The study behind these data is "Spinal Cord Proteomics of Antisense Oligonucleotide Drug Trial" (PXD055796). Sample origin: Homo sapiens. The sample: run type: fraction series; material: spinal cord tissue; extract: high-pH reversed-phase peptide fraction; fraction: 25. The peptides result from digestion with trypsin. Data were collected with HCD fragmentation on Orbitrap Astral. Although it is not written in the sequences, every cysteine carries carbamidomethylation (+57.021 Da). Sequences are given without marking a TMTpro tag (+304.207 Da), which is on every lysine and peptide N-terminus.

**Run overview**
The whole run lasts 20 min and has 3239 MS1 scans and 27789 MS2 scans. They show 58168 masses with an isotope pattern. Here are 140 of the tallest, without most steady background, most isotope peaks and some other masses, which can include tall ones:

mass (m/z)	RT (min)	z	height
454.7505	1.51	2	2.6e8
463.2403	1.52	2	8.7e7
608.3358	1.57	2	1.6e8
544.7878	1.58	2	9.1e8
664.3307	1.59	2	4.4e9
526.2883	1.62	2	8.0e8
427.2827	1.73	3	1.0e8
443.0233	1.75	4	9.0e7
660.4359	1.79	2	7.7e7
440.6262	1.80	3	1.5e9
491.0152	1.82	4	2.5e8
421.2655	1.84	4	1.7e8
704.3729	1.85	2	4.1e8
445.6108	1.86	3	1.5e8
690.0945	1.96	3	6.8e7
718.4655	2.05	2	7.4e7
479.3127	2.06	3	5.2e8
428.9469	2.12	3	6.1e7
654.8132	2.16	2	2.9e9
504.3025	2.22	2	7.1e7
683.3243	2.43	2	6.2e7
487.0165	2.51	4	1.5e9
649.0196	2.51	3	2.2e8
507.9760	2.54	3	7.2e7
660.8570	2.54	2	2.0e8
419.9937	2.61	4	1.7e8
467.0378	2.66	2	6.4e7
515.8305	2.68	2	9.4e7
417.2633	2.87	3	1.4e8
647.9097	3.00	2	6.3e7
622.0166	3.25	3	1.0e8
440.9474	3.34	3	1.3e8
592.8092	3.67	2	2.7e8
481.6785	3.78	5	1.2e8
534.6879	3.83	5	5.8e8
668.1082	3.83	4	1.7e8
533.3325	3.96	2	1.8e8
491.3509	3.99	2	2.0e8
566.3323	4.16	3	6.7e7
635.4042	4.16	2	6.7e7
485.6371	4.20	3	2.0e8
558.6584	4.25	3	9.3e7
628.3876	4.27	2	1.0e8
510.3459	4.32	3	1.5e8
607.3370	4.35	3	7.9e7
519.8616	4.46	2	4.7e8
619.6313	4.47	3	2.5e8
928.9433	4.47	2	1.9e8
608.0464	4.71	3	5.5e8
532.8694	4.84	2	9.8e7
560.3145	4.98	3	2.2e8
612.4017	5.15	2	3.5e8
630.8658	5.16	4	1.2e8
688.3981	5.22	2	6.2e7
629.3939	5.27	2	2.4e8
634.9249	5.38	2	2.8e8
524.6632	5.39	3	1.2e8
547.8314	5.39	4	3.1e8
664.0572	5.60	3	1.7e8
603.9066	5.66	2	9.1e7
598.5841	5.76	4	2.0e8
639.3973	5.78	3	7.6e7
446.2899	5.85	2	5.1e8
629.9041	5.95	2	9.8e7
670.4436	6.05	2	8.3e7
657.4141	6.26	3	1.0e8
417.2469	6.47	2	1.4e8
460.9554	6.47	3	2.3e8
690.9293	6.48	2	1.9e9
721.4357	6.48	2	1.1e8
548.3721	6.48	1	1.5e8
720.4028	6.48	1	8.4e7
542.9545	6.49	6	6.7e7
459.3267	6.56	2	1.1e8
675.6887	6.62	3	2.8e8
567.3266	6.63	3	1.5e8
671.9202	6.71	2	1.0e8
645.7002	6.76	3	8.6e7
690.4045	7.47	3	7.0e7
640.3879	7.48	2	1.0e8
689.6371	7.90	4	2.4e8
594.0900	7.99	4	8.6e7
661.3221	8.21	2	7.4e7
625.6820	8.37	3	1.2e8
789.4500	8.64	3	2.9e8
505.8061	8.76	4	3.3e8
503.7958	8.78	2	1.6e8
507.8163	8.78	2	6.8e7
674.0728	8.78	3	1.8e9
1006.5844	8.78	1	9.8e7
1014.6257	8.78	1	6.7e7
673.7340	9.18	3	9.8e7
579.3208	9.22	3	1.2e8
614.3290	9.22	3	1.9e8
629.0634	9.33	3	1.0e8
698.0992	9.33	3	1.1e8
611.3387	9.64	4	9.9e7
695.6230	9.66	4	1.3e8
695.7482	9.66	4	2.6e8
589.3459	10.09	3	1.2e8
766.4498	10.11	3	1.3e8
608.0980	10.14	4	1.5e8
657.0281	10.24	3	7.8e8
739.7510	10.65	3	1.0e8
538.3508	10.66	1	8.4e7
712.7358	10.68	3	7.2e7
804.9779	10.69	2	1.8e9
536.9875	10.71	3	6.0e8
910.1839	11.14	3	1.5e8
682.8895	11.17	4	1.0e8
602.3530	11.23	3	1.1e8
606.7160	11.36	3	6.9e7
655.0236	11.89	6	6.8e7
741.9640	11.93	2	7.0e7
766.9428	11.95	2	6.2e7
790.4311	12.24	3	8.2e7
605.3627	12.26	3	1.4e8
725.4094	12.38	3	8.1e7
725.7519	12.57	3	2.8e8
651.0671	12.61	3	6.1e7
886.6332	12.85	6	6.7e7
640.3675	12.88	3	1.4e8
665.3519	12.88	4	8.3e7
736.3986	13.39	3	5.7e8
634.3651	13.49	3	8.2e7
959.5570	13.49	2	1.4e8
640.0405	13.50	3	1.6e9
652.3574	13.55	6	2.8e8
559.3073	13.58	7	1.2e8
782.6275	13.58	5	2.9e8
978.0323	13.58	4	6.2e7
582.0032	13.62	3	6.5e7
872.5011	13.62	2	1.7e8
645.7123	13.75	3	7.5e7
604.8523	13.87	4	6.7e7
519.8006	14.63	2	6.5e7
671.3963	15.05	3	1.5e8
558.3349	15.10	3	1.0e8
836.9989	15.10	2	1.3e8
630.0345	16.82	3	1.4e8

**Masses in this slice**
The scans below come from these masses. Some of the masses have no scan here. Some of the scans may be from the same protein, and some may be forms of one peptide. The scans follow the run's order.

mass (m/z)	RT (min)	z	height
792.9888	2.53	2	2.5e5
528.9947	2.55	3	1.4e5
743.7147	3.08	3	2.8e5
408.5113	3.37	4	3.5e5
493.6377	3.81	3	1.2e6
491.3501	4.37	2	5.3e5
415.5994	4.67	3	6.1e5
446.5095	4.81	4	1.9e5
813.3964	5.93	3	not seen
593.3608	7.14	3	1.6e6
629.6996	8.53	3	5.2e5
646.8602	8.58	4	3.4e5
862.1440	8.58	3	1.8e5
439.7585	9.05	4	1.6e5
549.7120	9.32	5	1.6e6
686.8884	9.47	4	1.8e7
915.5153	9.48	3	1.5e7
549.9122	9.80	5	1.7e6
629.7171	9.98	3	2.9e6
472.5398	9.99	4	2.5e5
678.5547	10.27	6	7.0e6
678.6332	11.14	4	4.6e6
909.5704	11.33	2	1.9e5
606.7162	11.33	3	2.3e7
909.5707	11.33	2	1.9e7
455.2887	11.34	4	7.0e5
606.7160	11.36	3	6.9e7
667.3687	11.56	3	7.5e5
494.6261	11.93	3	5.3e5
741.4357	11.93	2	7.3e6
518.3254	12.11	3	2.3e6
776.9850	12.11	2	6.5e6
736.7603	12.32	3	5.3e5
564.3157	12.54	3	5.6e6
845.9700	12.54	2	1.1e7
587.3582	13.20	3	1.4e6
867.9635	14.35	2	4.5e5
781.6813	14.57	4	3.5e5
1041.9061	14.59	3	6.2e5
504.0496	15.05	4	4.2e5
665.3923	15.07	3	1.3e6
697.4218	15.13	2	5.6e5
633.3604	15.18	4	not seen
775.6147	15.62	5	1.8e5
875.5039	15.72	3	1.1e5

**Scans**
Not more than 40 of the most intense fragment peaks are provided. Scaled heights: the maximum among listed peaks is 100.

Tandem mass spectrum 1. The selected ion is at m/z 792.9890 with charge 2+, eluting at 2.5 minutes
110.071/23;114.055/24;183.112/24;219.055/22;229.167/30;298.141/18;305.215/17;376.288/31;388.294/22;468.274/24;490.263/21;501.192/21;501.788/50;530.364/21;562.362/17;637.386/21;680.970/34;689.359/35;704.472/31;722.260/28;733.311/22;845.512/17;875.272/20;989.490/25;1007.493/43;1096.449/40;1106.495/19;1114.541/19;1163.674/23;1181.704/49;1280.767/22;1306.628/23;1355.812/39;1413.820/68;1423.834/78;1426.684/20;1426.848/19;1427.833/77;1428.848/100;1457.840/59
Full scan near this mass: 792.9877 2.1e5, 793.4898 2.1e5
Ion assignments:
y3 704.472
y8 1181.704
b3 562.362
y8-H2O 1163.674
a1 376.288
tag ion 305.215
Assignment: VASYGVKPR 90%
From: Complement factor B (CFB, P00751)

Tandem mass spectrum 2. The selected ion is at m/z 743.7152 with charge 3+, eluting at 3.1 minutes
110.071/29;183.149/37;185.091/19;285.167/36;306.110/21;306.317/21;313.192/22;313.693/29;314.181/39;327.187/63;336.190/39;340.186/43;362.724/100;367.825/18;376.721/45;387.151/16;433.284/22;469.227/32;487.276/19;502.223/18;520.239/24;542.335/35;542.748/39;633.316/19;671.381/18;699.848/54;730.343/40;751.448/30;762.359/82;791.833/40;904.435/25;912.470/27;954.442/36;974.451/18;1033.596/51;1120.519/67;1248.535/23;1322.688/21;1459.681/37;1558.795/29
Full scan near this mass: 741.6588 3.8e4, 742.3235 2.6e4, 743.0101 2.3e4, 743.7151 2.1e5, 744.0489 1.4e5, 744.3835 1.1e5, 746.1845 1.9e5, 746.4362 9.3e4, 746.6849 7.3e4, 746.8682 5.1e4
Ion assignments:
y4 520.239
y5 633.316
y6 762.359
y9 1120.519
y12 1459.681
y12(2+) 730.343
b3 671.381
b3(2+) 336.190
y4-H2O 502.223
y8-NH3 974.451
b3-H2O(2+) 327.187
b4-H2O(2+) 376.721
a2 542.335
int PLE 340.186
int EEQ 387.151
int PLEE 469.227
immonium H 110.071
Assignment: QHTVPLEEQTELESER 90%
From: Oxysterol-binding protein-related protein 5 (OSBPL5, Q9H0X9)

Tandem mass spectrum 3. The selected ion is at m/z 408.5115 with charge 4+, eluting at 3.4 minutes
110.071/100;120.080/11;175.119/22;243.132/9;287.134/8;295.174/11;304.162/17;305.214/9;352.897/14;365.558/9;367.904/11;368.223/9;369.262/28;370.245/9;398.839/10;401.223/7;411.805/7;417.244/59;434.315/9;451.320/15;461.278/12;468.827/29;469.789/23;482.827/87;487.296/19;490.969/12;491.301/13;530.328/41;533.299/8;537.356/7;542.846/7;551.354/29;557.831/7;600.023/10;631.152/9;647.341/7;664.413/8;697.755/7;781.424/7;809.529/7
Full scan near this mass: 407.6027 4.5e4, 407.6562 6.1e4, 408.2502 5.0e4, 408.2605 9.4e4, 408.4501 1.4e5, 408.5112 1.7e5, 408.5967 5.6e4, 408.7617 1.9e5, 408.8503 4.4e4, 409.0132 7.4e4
Ion assignments:
y1 175.119
y2 304.162
y3 417.244
y4 530.328
y6 781.424
b1(2+) 369.262
b3(2+) 482.827
b4(2+) 551.354
b4(3+) 367.904
y2-NH3 287.134
b4-NH3(2+) 542.846
int LE 243.132
immonium H 110.071
tag ion 305.214
Assignment: KLNHLLER 99%
From: GPI-anchor transamidase component GPAA1 (GPAA1, O43292)

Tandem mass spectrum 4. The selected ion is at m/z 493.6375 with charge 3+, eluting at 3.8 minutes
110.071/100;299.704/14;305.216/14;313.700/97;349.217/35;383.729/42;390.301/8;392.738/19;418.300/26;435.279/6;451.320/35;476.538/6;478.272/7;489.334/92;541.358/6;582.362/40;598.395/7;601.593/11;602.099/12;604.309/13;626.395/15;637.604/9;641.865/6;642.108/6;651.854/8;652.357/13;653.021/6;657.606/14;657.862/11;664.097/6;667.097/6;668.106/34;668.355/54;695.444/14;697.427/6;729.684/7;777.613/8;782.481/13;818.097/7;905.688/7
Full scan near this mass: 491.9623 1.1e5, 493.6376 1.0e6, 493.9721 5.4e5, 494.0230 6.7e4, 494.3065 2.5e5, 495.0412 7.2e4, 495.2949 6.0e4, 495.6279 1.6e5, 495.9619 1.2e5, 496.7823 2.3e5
Ion assignments:
y1 451.320
y2 582.362
y3 695.444
y4 782.481
b1 418.300
b2 489.334
b3 626.395
b3(2+) 313.700
b4 697.427
b4(2+) 349.217
b5(2+) 392.738
b5-H2O(2+) 383.729
a1 390.301
a3 598.395
immonium H 110.071
tag ion 305.216
Assignment: LAHASIMK 99%
From: Protein OSCP1 (OSCP1, Q8WVF1)

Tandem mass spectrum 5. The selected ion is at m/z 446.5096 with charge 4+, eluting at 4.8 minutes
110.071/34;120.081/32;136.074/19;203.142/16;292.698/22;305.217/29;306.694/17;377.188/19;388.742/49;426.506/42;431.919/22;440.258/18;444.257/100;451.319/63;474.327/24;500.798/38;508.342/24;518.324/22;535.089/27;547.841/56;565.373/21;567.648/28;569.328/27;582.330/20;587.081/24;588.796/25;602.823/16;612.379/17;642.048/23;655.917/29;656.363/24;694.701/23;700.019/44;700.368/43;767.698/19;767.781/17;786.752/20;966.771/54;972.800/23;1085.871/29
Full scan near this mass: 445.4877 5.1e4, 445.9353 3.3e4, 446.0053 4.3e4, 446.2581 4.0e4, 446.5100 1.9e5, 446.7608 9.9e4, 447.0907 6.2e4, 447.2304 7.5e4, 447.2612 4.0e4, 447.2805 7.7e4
Ion assignments:
y1 451.319
y2 508.342
b3 612.379
b3(2+) 306.694
b5(2+) 444.257
b6(2+) 500.798
immonium H 110.071
immonium F 120.081
tag ion 305.217
Assignment: IGHFQLM[+15.9949]QGK 99%
From: Isovaleryl-CoA dehydrogenase, mitochondrial (IVD, P26440)

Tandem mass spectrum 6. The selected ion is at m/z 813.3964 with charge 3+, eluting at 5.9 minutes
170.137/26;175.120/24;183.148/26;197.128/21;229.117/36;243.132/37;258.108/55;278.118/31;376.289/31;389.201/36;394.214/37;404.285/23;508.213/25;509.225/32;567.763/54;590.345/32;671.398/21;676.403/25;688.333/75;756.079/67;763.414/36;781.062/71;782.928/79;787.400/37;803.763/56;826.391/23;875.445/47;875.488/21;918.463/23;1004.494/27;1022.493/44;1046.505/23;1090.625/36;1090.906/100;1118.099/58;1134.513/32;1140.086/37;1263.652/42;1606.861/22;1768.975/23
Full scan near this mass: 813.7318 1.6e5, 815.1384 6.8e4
Ion assignments:
y1 175.120
y5 688.333
y6 787.400
y6(2+) 394.214
y7 918.463
y8 1046.505
b3 590.345
b7 1022.493
b9 1263.652
b6-H2O 875.445
b7-H2O 1004.494
Assignment: LDGESSELQEQMVEQQQR 90%
From: Myosin-14 (MYH14, Q7Z406)

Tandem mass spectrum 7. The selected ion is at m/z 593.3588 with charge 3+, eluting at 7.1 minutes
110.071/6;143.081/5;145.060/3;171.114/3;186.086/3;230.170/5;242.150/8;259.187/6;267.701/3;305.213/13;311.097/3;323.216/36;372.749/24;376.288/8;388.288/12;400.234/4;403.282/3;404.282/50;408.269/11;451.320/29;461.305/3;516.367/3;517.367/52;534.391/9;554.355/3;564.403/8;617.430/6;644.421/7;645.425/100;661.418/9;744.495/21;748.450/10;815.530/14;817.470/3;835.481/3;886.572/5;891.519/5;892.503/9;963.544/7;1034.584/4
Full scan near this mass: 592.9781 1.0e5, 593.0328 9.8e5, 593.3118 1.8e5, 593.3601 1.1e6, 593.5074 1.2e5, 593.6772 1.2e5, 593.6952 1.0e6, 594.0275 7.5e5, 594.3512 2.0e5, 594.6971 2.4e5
Ion assignments:
y1 451.320
y2 564.403
y3 661.418
y4 748.450
y5 835.481
y6 892.503
y7 963.544
y8 1034.584
b1 404.282
b2 517.367
b3 645.425
b4 744.495
b5 815.530
b6 886.572
y5-H2O 817.470
a1 376.288
a3 617.430
int AA 143.081
int GS 145.060
int VA 171.114
int IQ 242.150
tag ion 305.213
Assignment: VIQVAAGSSN[-17.0265]LK 75% or none of these 25%
From: Aldehyde dehydrogenase, mitochondrial (ALDH2, P05091), if the peptide is right

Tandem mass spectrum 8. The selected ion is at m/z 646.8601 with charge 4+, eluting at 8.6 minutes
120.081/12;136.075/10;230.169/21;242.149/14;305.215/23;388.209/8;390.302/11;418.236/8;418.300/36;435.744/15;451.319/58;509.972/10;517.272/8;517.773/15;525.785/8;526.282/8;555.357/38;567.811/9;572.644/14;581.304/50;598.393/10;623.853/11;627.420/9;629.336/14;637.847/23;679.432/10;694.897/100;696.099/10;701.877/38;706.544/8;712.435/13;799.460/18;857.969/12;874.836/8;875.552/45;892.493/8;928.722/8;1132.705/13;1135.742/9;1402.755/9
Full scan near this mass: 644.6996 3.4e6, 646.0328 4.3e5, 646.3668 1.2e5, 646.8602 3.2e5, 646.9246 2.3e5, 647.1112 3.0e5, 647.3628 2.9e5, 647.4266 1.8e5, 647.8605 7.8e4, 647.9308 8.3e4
Ion assignments:
y1 451.319
y2 598.393
y3 712.435
b1 418.300
b2 555.357
b4 799.460
b5(2+) 435.744
b6(2+) 517.272
b7(2+) 581.304
b8(2+) 637.847
b9 1402.755
b9(2+) 701.877
b12(2+) 857.969
b8-NH3(2+) 629.336
a1 390.302
int QL 242.149
immonium F 120.081
immonium Y 136.075
tag ion 305.215
Assignment: IHPM[+15.9949]AYQLQLQAASNFK 99%
From: Casein kinase II subunit beta (CSNK2B, P67870)

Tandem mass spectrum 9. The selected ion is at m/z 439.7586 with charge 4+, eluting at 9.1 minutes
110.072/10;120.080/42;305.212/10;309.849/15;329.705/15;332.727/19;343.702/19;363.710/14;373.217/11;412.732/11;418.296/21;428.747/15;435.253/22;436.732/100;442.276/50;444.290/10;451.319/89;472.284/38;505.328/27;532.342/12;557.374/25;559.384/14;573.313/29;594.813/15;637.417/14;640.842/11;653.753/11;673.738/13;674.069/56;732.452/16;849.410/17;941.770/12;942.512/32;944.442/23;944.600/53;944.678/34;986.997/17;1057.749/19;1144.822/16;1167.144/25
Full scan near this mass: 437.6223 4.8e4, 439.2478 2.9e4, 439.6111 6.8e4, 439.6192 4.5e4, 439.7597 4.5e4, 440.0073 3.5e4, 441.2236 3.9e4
Ion assignments:
y1 451.319
y3 637.417
b1 442.276
b2 573.313
b3(2+) 343.702
b5(2+) 436.732
precursor-NH3(4+) 435.253
immonium H 110.072
immonium F 120.080
tag ion 305.212
Assignment: HMLADVFSVK with an M+1 precursor 99%
From: Translin-associated protein X (TSNAX, Q99598)

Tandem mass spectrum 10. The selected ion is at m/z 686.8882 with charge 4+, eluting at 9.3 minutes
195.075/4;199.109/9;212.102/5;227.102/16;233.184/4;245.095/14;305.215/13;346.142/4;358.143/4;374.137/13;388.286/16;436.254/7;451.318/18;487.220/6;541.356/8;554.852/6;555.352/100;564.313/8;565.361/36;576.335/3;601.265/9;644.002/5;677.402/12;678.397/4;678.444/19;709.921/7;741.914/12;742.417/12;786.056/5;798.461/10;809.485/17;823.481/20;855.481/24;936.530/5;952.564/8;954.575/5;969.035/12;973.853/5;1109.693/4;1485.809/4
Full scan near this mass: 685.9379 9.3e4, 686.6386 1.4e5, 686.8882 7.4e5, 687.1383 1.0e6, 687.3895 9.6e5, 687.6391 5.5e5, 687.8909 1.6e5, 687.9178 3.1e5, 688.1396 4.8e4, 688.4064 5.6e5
Ion assignments:
y1 451.318
y2 565.361
y3 678.444
y4 809.485
b1 436.254
b2 564.313
b3 677.402
b4 1109.693
b4(2+) 555.352
b7(2+) 741.914
b8(2+) 798.461
b9(2+) 855.481
int PE-CO 199.109
int NP 212.102
int PE 227.102
int PM[+15.9949] 245.095
int PEM 358.143
int PM[+15.9949]E 374.137
int PM[+15.9949]EI 487.220
int PM[+15.9949]EIN 601.265
tag ion 305.215
b7(2+) isotope 742.417
Assignment: MQLKPM[+15.9949]EINPEMLNK 99%
From: Ubiquitin carboxyl-terminal hydrolase isozyme L1 (UCHL1, P09936)

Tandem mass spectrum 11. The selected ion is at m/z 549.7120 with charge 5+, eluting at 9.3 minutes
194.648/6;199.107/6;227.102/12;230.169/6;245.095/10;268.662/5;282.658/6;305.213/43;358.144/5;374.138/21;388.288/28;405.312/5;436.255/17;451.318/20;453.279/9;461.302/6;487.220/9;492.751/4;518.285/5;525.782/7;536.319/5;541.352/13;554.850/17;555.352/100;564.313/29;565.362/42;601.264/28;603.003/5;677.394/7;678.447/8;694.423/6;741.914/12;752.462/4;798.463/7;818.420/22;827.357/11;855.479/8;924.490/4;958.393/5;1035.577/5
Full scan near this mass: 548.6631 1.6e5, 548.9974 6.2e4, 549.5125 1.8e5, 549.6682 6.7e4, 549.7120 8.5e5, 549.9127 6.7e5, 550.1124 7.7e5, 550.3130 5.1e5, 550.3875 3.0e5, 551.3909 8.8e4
The same neutral mass as scan 10, in a different charge state and at about the same time. Recurring here: scan 10's b3, b4(2+), b7(2+), b8(2+), b9(2+), y1, y2 and y3.
Ion assignments:
y1 451.318
y2 565.362
y3 678.447
y6 1035.577
y6(2+) 518.285
y11(2+) 818.420
b1 436.255
b2 564.313
b3 677.394
b4(2+) 555.352
b7(2+) 741.914
b8(2+) 798.463
b9(2+) 855.479
a2 536.319
int PE-CO 199.107
int PE 227.102
int PM[+15.9949] 245.095
int PEM 358.144
int PM[+15.9949]E 374.138
int PM[+15.9949]EI 487.220
int PM[+15.9949]EIN 601.264
tag ion 305.213
Assignment: MQLKPM[+15.9949]EINPEMLNK 99%
From: Ubiquitin carboxyl-terminal hydrolase isozyme L1 (UCHL1, P09936)

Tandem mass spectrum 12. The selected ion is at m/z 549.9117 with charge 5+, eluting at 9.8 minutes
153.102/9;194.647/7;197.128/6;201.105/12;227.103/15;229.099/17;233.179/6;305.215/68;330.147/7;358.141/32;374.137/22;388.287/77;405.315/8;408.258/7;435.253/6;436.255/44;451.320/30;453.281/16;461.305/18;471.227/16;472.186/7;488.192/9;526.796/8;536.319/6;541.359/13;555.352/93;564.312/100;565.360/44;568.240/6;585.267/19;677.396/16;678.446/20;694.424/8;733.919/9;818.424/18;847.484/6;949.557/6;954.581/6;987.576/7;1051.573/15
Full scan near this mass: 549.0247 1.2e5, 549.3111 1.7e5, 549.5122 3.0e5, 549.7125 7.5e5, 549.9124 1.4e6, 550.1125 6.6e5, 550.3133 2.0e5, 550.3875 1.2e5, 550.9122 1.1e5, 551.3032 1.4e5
Ion assignments:
y1 451.320
y2 565.360
y3 678.446
y6 1051.573
y11(2+) 818.424
b1 436.255
b2 564.312
b3 677.396
b4(2+) 555.352
b7(2+) 733.919
b9(2+) 847.484
y6-CH4SO 987.576
a1 408.258
a2 536.319
int PM-CO 201.105
int PE 227.103
int PM 229.099
int PME 358.141
int PEM[+15.9949] 374.137
int PMEI 471.227
int PMEIN 585.267
tag ion 305.215
Assignment: MQLKPMEINPEM[+15.9949]LNK with an M+1 precursor 95%
From: Ubiquitin carboxyl-terminal hydrolase isozyme L1 (UCHL1, P09936)

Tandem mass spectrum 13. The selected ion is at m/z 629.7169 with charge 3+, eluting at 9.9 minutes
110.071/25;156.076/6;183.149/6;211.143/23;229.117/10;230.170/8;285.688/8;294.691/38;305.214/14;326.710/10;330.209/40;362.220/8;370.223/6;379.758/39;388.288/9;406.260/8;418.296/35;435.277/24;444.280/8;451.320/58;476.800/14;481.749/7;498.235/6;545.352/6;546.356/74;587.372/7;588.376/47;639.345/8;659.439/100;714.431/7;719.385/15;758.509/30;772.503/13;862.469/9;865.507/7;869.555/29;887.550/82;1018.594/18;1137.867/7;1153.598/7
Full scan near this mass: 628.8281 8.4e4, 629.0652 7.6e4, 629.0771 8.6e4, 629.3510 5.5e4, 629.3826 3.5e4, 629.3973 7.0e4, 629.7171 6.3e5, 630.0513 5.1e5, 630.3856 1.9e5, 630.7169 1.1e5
Ion assignments:
y1 451.320
y2 588.376
y2(2+) 294.691
y3(2+) 330.209
y4 772.503
y5 869.555
y5(2+) 435.277
b1 418.296
b2 546.356
b3 659.439
b4 758.509
b5 887.550
b6 1018.594
int PL-CO 183.149
int PL 211.143
int VE 229.117
immonium H 110.071
tag ion 305.214
Assignment: LQIVEMPLAHK 99%
From: Serpin H1 (SERPINH1, P50454)

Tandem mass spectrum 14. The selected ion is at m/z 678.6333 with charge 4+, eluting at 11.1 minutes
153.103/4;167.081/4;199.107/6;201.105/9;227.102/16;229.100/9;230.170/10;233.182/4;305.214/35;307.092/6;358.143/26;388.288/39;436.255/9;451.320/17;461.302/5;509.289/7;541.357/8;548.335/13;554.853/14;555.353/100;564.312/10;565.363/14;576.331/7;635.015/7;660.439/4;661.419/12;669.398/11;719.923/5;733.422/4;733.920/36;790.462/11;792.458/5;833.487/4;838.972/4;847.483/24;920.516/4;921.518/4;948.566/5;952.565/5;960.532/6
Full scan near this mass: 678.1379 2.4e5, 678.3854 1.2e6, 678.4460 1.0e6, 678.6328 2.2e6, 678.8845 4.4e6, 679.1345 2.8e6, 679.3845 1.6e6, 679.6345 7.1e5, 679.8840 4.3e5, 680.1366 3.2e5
Relative to scan 11, this peptide measures about 33.02 Da lighter. Shared peaks include scan 11's b1, b2, b4(2+) and y1.
Ion assignments:
y1 451.320
y2 548.335
y3 661.419
y4 792.458
b1 436.255
b2 564.312
b4(2+) 555.353
b6(2+) 669.398
b7(2+) 733.920
b8(2+) 790.462
b9(2+) 847.483
b11(2+) 960.532
b9-NH3(2+) 838.972
int PE-CO 199.107
int PM-CO 201.105
int PE 227.102
int PM 229.100
int PME 358.143
tag ion 305.214
Assignment: MQLKPMEINPEMLN[-17.0265]K 65% or none of these 35%
From: Ubiquitin carboxyl-terminal hydrolase isozyme L1 (UCHL1, P09936), if the peptide is right

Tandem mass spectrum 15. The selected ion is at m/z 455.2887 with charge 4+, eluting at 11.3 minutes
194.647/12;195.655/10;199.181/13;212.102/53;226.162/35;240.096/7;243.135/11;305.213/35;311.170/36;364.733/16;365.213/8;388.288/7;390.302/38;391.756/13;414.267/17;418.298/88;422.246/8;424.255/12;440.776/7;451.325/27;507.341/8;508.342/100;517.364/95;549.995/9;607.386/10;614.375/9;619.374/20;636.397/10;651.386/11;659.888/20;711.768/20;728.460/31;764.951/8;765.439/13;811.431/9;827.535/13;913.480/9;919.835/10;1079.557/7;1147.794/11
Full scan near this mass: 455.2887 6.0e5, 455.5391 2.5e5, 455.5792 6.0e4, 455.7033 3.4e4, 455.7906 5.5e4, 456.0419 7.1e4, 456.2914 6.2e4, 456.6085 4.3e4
Ion assignments:
y1 451.325
y1(2+) 226.162
y2 508.342
y3 636.397
y4 765.439
y9(2+) 651.386
b1 418.298
b2 517.364
b4 728.460
b5 827.535
y3-NH3 619.374
a1 390.302
int PN 212.102
int LE 243.135
int VPN 311.170
int PNVL 424.255
tag ion 305.213
Assignment: IVPNVLLEQGK 99%
From: Citrate synthase, mitochondrial (CS, O75390)

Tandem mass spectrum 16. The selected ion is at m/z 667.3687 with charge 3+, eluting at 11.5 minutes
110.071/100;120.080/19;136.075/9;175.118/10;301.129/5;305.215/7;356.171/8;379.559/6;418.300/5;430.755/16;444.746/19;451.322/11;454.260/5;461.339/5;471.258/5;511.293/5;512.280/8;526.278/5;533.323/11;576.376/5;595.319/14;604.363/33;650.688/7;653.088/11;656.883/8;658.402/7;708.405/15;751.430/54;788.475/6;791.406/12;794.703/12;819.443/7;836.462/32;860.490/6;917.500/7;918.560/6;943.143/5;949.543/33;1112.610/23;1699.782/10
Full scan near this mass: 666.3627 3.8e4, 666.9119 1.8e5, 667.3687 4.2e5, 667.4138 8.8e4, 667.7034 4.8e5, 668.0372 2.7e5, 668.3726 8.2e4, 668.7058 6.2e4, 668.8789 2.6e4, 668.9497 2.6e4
Ion assignments:
y1 175.118
y5 595.319
y6 708.405
y7 836.462
y8 949.543
y9 1112.610
b1 418.300
b2 533.323
b3 604.363
b4 751.430
b5(2+) 444.746
b6(2+) 526.278
y7-NH3 819.443
a3 576.376
int HY 301.129
int AFH 356.171
immonium H 110.071
immonium F 120.080
immonium Y 136.075
tag ion 305.215
Assignment: IDAFHYIQLGTVYR 99%
From: 5'-nucleotidase domain-containing protein 3 (NT5DC3, Q86UY8)

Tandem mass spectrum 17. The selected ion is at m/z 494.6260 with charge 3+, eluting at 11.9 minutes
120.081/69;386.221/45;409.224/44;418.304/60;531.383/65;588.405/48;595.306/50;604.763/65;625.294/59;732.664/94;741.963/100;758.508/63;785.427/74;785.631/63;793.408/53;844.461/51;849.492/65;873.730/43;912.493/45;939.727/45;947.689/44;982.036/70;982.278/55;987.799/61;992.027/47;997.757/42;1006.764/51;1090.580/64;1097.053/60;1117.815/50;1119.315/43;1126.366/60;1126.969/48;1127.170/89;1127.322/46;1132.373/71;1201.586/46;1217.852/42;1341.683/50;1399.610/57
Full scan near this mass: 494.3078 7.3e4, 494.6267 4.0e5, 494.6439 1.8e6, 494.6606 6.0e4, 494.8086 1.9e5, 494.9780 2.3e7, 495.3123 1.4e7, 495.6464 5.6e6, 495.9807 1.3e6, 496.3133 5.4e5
Ion assignments:
y3 409.224
y5 625.294
b1 418.304
b2 531.383
b3 588.405
b5 758.508
immonium F 120.081
Assignment: LLGLGVTDFSR 99%
From: Myosin-14 (MYH14, Q7Z406)

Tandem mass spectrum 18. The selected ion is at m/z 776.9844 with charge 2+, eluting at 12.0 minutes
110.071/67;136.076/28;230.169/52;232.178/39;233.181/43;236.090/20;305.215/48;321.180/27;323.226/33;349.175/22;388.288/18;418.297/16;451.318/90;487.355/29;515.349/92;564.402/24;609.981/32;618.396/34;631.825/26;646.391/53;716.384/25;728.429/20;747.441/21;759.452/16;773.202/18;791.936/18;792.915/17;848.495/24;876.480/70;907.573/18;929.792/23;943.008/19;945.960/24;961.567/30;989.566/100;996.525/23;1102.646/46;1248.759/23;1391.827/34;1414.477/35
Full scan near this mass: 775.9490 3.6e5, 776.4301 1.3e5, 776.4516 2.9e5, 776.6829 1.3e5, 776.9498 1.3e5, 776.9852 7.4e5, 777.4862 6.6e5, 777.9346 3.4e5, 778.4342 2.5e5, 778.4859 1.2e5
Ion assignments:
y1 451.318
y2 564.402
y5 907.573
b2 515.349
b3 646.391
b4 747.441
b5 876.480
b6 989.566
b7 1102.646
a2 487.355
a3 618.396
a6 961.567
tag ion 305.215
Assignment: PLMTELLK 99%
From: Transportin-1 (TNPO1, Q92973) (or a close relative)

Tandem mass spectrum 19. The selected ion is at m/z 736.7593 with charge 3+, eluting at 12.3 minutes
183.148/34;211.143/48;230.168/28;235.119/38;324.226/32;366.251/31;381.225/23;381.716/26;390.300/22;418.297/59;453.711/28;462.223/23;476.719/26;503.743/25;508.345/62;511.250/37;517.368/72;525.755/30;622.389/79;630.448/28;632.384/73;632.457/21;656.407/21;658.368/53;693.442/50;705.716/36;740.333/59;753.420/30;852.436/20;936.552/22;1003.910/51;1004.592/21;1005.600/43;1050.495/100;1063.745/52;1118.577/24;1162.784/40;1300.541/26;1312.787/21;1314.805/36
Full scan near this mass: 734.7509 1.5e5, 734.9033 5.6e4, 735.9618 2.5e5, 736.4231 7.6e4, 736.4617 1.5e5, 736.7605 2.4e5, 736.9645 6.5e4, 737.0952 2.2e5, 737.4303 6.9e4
Ion assignments:
y3 693.442
b1 418.297
b2 517.368
b3 630.448
b6 1005.600
a1 390.300
Assignment: IVLNFNPHFEIEK 90%
From: Neuropilin-2 (NRP2, O60462)

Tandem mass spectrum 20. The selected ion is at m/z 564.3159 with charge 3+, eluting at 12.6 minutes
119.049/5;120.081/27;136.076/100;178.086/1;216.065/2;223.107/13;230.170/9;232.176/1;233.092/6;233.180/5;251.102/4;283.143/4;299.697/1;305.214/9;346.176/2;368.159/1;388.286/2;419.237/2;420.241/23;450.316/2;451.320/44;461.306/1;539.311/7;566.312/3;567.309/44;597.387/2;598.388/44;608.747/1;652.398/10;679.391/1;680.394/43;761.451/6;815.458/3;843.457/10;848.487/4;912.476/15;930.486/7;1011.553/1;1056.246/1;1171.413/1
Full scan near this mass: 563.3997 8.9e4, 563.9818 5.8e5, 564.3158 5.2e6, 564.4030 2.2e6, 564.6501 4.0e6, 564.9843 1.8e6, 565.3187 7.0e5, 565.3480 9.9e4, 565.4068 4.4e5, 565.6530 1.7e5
Ion assignments:
y1 451.320
y2 598.388
y2(2+) 299.697
y3 761.451
y4 848.487
y5 1011.553
b1 420.241
b2 567.309
b3 680.394
b4 843.457
b5 930.486
b5-H2O 912.476
a2 539.311
a3 652.398
a4 815.458
int YS-CO 223.107
int YS-H2O 233.092
int YS 251.102
immonium F 120.081
immonium Y 136.076
tag ion 305.214
Assignment: DFLYSYFK 99%
From: Leukotriene A-4 hydrolase (LTA4H, P09960)

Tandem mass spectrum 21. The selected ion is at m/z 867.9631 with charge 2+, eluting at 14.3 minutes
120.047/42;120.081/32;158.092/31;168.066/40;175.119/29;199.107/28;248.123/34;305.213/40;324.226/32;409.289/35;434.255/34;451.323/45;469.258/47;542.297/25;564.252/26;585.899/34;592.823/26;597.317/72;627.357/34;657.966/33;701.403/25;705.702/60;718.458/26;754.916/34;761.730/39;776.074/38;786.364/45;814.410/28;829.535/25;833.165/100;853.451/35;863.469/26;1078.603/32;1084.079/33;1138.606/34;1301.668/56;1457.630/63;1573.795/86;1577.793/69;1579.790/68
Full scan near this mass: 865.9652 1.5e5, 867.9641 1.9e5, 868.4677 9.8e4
Ion assignments:
y1 175.119
y3 469.258
y10 1301.668
b1 434.255
b2 597.317
b7 1138.606
y1-NH3 158.092
int PVTLM 542.297
immonium F 120.081
tag ion 305.213
Assignment: EYPVTLMQFFR 99%
From: WD repeat and FYVE domain-containing protein 3 (WDFY3, Q8IZQ1)

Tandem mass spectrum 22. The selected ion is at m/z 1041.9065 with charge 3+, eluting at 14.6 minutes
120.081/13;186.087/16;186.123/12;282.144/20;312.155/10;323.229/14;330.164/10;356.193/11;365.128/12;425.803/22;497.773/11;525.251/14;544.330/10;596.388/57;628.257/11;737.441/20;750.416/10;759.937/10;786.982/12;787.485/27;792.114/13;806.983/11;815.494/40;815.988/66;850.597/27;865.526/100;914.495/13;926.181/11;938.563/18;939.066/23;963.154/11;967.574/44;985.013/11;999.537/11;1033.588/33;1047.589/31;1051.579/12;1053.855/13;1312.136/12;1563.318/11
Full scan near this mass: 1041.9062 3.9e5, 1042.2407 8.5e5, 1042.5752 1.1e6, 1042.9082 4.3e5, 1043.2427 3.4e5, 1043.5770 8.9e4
Ion assignments:
b2 850.597
b2(2+) 425.803
b5(2+) 596.388
b9(2+) 787.485
b10(2+) 815.988
b11(2+) 865.526
b12(2+) 939.066
b13(2+) 967.574
b14(2+) 1047.589
y3-H2O 330.164
b10-H2O(2+) 806.983
int AN 186.087
int FGC 365.128
immonium F 120.081
Assignment: LKPPFPADVGVFGCPTTVANVETV 90%
From: NADH dehydrogenase [ubiquinone] flavoprotein 1, mitochondrial (NDUFV1, P49821)

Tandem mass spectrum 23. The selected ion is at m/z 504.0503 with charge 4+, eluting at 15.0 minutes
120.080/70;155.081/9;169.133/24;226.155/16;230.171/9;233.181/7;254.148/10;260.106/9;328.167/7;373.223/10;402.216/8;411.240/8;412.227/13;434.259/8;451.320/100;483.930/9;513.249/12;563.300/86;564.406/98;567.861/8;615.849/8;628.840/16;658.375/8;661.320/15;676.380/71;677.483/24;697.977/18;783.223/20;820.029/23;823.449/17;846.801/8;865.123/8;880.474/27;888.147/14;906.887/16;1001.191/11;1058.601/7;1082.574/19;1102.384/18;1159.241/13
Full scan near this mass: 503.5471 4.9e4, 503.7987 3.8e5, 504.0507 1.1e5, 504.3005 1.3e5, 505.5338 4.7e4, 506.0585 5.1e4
Ion assignments:
y1 451.320
y2 564.406
y3 677.483
b1 434.259
b2 563.300
b3 676.380
b4 823.449
b5 880.474
b3-H2O 658.375
b7-H2O 1058.601
int GP 155.081
int GPV 254.148
int MQ 260.106
int PVM 328.167
immonium F 120.080
Assignment: EEIFGPVMQILK with an M+1 precursor 99%
From: Aldehyde dehydrogenase, mitochondrial (ALDH2, P05091)

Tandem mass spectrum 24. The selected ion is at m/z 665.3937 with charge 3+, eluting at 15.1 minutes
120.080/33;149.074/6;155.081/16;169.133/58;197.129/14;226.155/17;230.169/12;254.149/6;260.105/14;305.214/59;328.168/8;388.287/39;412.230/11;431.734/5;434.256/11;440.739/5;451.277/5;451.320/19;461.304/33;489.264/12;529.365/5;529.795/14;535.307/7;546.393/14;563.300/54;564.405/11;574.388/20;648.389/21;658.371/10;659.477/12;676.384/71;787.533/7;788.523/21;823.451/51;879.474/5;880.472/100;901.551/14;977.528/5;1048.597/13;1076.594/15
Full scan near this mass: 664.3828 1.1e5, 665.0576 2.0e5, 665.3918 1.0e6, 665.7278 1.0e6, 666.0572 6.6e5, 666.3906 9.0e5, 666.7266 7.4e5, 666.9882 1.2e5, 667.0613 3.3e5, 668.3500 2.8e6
Ion assignments: no ion series assigned
Assignment: not identified

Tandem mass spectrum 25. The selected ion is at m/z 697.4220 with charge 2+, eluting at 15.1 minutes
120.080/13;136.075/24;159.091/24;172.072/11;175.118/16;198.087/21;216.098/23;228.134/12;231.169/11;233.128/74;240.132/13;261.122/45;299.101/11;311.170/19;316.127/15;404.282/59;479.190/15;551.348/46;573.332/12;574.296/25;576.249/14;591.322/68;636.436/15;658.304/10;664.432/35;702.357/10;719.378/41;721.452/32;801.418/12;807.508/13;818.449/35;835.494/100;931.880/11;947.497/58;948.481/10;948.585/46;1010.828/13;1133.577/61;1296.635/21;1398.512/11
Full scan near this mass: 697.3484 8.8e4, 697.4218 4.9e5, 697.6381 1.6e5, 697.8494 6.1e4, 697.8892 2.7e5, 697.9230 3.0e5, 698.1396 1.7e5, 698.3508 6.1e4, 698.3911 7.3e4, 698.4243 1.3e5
Ion assignments:
y2 231.169
b1 404.282
b2 551.348
b3 664.432
b4 721.452
b5 835.494
b6 948.585
a3 636.436
immonium F 120.080
Assignment: VFIGNLNTLV 99%
From: Heterogeneous nuclear ribonucleoproteins C1/C2 (HNRNPC, P07910) (or a close relative)

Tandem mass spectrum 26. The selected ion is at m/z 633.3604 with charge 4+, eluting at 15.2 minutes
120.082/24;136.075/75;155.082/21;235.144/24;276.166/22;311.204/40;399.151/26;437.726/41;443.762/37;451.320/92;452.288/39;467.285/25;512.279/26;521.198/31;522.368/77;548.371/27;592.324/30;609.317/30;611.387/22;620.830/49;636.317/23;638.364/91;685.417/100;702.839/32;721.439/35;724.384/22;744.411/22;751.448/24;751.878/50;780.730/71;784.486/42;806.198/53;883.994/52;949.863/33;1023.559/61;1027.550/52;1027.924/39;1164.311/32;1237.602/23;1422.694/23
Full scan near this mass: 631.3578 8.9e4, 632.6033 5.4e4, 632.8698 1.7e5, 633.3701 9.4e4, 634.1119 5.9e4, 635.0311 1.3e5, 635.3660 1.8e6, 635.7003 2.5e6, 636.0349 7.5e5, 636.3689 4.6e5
Ion assignments:
y1 451.320
y3 685.417
y4 784.486
b1 452.288
b2 638.364
b3 751.448
b6 1023.559
int PDAD 399.151
immonium F 120.082
immonium Y 136.075
Assignment: FWITNGPDADVLIVYAK 90%
From: Isovaleryl-CoA dehydrogenase, mitochondrial (IVD, P26440)

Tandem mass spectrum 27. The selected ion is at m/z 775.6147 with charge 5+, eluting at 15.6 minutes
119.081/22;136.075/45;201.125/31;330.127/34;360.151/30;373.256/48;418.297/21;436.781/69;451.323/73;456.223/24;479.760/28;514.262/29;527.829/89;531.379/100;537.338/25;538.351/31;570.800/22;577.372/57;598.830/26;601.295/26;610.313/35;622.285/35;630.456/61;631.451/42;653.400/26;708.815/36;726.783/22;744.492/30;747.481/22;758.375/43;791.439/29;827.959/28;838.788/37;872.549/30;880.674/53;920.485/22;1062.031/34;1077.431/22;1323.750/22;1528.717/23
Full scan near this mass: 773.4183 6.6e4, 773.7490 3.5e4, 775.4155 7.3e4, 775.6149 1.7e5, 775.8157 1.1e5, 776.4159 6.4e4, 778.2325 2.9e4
Ion assignments:
y1 451.323
y2 538.351
y6(2+) 514.262
y7(2+) 570.800
b1 418.297
b2 531.379
b3 630.456
b4 744.492
b5 872.549
int VDD 330.127
Assignment: ILVNQLSVDDVNVLTCATGTLSNLTCNNSK with an M+2 precursor 90%
From: Junction plakoglobin (JUP, P14923)

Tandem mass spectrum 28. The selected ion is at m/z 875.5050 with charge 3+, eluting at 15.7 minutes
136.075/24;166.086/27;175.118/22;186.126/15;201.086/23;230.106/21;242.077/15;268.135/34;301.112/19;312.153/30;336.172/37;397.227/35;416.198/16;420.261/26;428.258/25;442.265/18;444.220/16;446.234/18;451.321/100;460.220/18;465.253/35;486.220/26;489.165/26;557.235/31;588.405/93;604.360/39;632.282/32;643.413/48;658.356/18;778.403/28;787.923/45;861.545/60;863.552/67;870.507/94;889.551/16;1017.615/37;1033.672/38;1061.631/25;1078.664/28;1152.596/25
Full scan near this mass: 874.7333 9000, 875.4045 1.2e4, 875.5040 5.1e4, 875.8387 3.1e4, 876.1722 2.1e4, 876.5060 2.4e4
Ion assignments:
y1 451.321
y5 863.552
y7 1033.672
b3 588.405
b6 889.551
b8 1061.631
int MNLG 416.198
int TMNL 460.220
Assignment: VLAGPFATMNLGDLGAEVIK 90%
From: Succinyl-CoA:glutarate CoA-transferase (SUGCT, Q9HAC7)

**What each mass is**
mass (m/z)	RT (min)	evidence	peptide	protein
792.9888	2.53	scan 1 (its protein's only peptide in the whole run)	VASYGVKPR	CFB (rests on one peptide)
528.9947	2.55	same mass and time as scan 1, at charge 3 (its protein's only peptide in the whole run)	VASYGVKPR	CFB (rests on one peptide)
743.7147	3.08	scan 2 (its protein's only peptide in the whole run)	QHTVPLEEQTELESER	OSBPL5 (rests on one peptide)
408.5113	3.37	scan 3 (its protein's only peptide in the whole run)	KLNHLLER	GPAA1 (rests on one peptide)
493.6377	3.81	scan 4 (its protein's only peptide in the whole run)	LAHASIMK	OSCP1 (rests on one peptide)
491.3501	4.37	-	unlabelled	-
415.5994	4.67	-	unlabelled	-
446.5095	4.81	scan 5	IGHFQLM[+15.9949]QGK	IVD
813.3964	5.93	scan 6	LDGESSELQEQMVEQQQR	MYH14
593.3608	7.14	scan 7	VIQVAAGSSN[-17.0265]LK (uncertain)	ALDH2, if the peptide is right
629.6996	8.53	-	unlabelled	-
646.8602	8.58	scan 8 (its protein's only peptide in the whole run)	IHPM[+15.9949]AYQLQLQAASNFK	CSNK2B (rests on one peptide)
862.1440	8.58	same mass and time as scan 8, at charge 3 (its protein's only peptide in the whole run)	IHPM[+15.9949]AYQLQLQAASNFK	CSNK2B (rests on one peptide)
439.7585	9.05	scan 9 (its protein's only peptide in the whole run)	HMLADVFSVK with an M+1 precursor	TSNAX (rests on one peptide)
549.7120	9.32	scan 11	MQLKPM[+15.9949]EINPEMLNK	UCHL1
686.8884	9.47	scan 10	MQLKPM[+15.9949]EINPEMLNK	UCHL1
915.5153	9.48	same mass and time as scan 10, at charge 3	MQLKPM[+15.9949]EINPEMLNK	UCHL1
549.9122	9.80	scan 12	MQLKPMEINPEM[+15.9949]LNK with an M+1 precursor	UCHL1
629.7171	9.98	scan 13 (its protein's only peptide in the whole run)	LQIVEMPLAHK	SERPINH1 (rests on one peptide)
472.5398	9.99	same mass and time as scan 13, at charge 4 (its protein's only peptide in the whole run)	LQIVEMPLAHK	SERPINH1 (rests on one peptide)
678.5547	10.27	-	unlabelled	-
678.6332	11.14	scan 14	MQLKPMEINPEMLN[-17.0265]K (uncertain)	UCHL1, if the peptide is right
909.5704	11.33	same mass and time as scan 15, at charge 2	IVPNVLLEQGK	CS
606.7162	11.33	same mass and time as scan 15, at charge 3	IVPNVLLEQGK	CS
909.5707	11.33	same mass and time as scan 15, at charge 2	IVPNVLLEQGK	CS
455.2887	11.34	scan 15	IVPNVLLEQGK	CS
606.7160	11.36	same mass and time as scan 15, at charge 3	IVPNVLLEQGK	CS
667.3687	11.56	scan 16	IDAFHYIQLGTVYR	NT5DC3
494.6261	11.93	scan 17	LLGLGVTDFSR	MYH14
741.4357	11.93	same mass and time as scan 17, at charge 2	LLGLGVTDFSR	MYH14
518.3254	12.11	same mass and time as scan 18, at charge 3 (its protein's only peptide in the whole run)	PLMTELLK	TNPO1 (or a close relative) (rests on one peptide)
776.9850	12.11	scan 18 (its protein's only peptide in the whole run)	PLMTELLK	TNPO1 (or a close relative) (rests on one peptide)
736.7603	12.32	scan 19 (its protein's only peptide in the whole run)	IVLNFNPHFEIEK	NRP2 (rests on one peptide)
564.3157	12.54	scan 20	DFLYSYFK	LTA4H
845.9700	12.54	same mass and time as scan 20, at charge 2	DFLYSYFK	LTA4H
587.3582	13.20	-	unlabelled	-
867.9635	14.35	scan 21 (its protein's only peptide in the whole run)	EYPVTLMQFFR	WDFY3 (rests on one peptide)
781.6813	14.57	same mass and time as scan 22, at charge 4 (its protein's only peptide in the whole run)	LKPPFPADVGVFGCPTTVANVETV	NDUFV1 (rests on one peptide)
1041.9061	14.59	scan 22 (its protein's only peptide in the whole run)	LKPPFPADVGVFGCPTTVANVETV	NDUFV1 (rests on one peptide)
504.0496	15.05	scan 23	EEIFGPVMQILK with an M+1 precursor	ALDH2
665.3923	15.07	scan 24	unlabelled	-
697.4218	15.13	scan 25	VFIGNLNTLV	HNRNPC (or a close relative)
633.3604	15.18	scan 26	FWITNGPDADVLIVYAK	IVD
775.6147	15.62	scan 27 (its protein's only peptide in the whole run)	ILVNQLSVDDVNVLTCATGTLSNLTCNNSK with an M+2 precursor	JUP (rests on one peptide)
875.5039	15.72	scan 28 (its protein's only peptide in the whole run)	VLAGPFATMNLGDLGAEVIK	SUGCT (rests on one peptide)

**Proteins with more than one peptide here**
- Scans 5 and 26: 2 peptides of Isovaleryl-CoA dehydrogenase, mitochondrial (IVD, P26440). These scans cover residues 197-213 and 319-328 of its 426 residues.
- Scans 6 and 17: 2 peptides of Myosin-14 (MYH14, Q7Z406). These scans cover residues 403-413 and 1077-1094 of its 1995 residues.